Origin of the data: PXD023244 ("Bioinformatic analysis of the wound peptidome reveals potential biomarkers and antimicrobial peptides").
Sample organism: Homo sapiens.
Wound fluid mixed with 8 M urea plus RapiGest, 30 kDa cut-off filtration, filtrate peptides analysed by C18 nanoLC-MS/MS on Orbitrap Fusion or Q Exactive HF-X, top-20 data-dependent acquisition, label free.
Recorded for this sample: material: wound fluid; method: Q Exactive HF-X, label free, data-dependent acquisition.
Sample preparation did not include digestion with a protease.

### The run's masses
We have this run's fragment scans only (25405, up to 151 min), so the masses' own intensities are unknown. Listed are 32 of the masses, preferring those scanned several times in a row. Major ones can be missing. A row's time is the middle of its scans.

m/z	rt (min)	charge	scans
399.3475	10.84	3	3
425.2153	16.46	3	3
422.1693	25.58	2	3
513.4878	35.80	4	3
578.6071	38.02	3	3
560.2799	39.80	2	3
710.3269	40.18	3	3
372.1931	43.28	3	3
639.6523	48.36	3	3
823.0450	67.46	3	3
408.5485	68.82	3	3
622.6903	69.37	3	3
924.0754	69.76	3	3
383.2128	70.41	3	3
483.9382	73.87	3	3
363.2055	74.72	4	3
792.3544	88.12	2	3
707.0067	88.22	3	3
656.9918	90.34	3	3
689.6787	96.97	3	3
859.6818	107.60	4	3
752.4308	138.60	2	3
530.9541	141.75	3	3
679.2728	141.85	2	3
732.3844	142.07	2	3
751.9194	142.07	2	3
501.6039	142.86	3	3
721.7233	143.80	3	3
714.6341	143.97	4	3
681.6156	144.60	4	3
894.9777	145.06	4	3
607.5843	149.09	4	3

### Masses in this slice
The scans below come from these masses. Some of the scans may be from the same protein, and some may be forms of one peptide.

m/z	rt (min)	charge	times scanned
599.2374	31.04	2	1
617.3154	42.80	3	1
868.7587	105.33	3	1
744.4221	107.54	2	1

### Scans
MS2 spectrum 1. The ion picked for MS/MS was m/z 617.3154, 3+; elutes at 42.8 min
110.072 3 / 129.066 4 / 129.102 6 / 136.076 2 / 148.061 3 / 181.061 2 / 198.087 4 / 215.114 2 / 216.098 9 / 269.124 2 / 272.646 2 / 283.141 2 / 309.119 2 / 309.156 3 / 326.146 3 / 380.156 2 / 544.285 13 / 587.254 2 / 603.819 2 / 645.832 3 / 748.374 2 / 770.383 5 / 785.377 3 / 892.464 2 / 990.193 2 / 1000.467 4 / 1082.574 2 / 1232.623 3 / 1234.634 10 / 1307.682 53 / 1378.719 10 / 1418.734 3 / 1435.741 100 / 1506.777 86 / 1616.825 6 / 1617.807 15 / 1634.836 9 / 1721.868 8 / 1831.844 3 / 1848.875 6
ID: GASQAGAPQGRVPEARPNS
Probability: 99%
Other contenders: n/a
Source protein: Gelsolin (GSN, P06396)
Labelled peaks: {"b(2)": 129.066, "b(3)-H2O": 198.087, "b(3)": 216.098, "y(5) 2+": 272.646, "int. PQG": 283.141, "b(4)-H2O": 326.146, "y(5)": 544.285, "y(12)-NH3 2+": 645.832, "y(7)": 770.383, "y(10)": 1082.574, "y(12)": 1307.682, "y(13)": 1378.719, "y(14)": 1435.741, "y(15)": 1506.777, "y(16)-H2O": 1616.825, "y(16)-NH3": 1617.807, "y(16)": 1634.836, "y(17)": 1721.868}

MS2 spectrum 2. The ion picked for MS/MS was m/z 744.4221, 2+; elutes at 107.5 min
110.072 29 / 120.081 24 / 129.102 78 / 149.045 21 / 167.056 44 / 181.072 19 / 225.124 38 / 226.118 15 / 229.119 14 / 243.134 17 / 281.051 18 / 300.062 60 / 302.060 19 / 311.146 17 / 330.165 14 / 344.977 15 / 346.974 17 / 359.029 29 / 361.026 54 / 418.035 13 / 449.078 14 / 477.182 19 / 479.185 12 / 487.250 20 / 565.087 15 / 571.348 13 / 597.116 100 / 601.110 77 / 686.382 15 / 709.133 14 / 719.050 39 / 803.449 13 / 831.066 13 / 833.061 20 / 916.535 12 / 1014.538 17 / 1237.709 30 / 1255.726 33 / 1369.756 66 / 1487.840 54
ID: (+42.01)-SLSNKLTLDKLDV
Probability: 99%
Other contenders: n/a
Source protein: Phosphoglycerate kinase 1 (PGK1, P00558)
Labelled peaks: {"b(2)-H2O": 225.124, "b(2)": 243.134, "b(3)": 330.165, "y(7)": 803.449, "y(8)": 916.535, "b(9)": 1014.538, "b(11)-H2O": 1237.709, "b(11)": 1255.726}

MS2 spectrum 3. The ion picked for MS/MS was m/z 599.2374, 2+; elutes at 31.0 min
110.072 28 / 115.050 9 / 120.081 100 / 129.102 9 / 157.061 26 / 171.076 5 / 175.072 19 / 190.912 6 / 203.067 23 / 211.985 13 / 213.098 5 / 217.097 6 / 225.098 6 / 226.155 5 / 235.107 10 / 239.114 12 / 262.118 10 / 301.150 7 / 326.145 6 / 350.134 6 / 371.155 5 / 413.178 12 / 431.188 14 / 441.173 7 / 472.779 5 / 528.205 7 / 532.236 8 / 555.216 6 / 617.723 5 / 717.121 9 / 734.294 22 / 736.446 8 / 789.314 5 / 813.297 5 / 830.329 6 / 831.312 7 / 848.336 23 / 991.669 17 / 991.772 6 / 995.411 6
ID: SDFNSDTHSST
Probability: 99%
Other contenders: n/a
Source protein: Glyceraldehyde-3-phosphate dehydrogenase (GAPDH, P04406)
Labelled peaks: {"imm(H)": 110.072, "imm(F)": 120.081, "a(2)": 175.072, "b(2)": 203.067, "int. HS": 225.098, "int. TH": 239.114, "int. FN": 262.118, "int. THS": 326.145, "b(3)": 350.134, "y(4)-H2O": 413.178, "y(4)": 431.188, "int. SDTH": 441.173, "y(5)": 532.236, "y(7)": 734.294, "y(8)-H2O": 830.329, "y(8)-NH3": 831.312, "y(8)": 848.336, "y(9)": 995.411}

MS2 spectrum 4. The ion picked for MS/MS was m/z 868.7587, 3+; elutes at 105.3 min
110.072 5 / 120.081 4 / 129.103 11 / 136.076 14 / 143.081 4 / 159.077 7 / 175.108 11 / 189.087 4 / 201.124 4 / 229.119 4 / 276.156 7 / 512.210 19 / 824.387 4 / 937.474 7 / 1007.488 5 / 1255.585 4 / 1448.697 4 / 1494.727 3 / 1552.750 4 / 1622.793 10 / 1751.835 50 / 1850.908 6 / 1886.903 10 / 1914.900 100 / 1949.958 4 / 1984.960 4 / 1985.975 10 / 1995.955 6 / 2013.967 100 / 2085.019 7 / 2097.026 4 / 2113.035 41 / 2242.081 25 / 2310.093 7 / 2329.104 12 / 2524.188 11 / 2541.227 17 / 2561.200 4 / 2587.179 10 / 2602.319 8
ID: (-17.03)-QERDPSKIKWGDAGAEYVVESTGV
Probability: 99%
Other contenders: n/a
Source protein: Glyceraldehyde-3-phosphate dehydrogenase (GAPDH, P04406)
Labelled peaks: {"imm(Y)": 136.076, "int. TG": 159.077, "y(2)": 175.108, "int. ST": 189.087, "int. VE-CO": 201.124, "int. VE": 229.119, "y(3)": 276.156, "b(4)": 512.210, "b(7)": 824.387, "b(8)": 937.474, "b(18) 2+": 1007.488, "b(13)": 1494.727, "b(15)": 1622.793, "b(16)": 1751.835, "a(17)": 1886.903, "b(17)": 1914.900, "a(18)": 1985.975, "b(18)-H2O": 1995.955, "b(18)": 2013.967, "b(19)": 2113.035, "b(20)": 2242.081, "b(21)": 2329.104}

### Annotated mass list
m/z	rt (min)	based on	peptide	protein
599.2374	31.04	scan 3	SDFNSDTHSST	GAPDH
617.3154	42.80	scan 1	GASQAGAPQGRVPEARPNS	GSN
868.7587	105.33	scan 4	(-17.03)-QERDPSKIKWGDAGAEYVVESTGV	GAPDH
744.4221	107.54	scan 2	(+42.01)-SLSNKLTLDKLDV	PGK1

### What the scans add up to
- Scans 3 and 4: 2 peptides of Glyceraldehyde-3-phosphate dehydrogenase (GAPDH, P04406). These scans cover residues 78-101 and 284-294 of its 335 residues.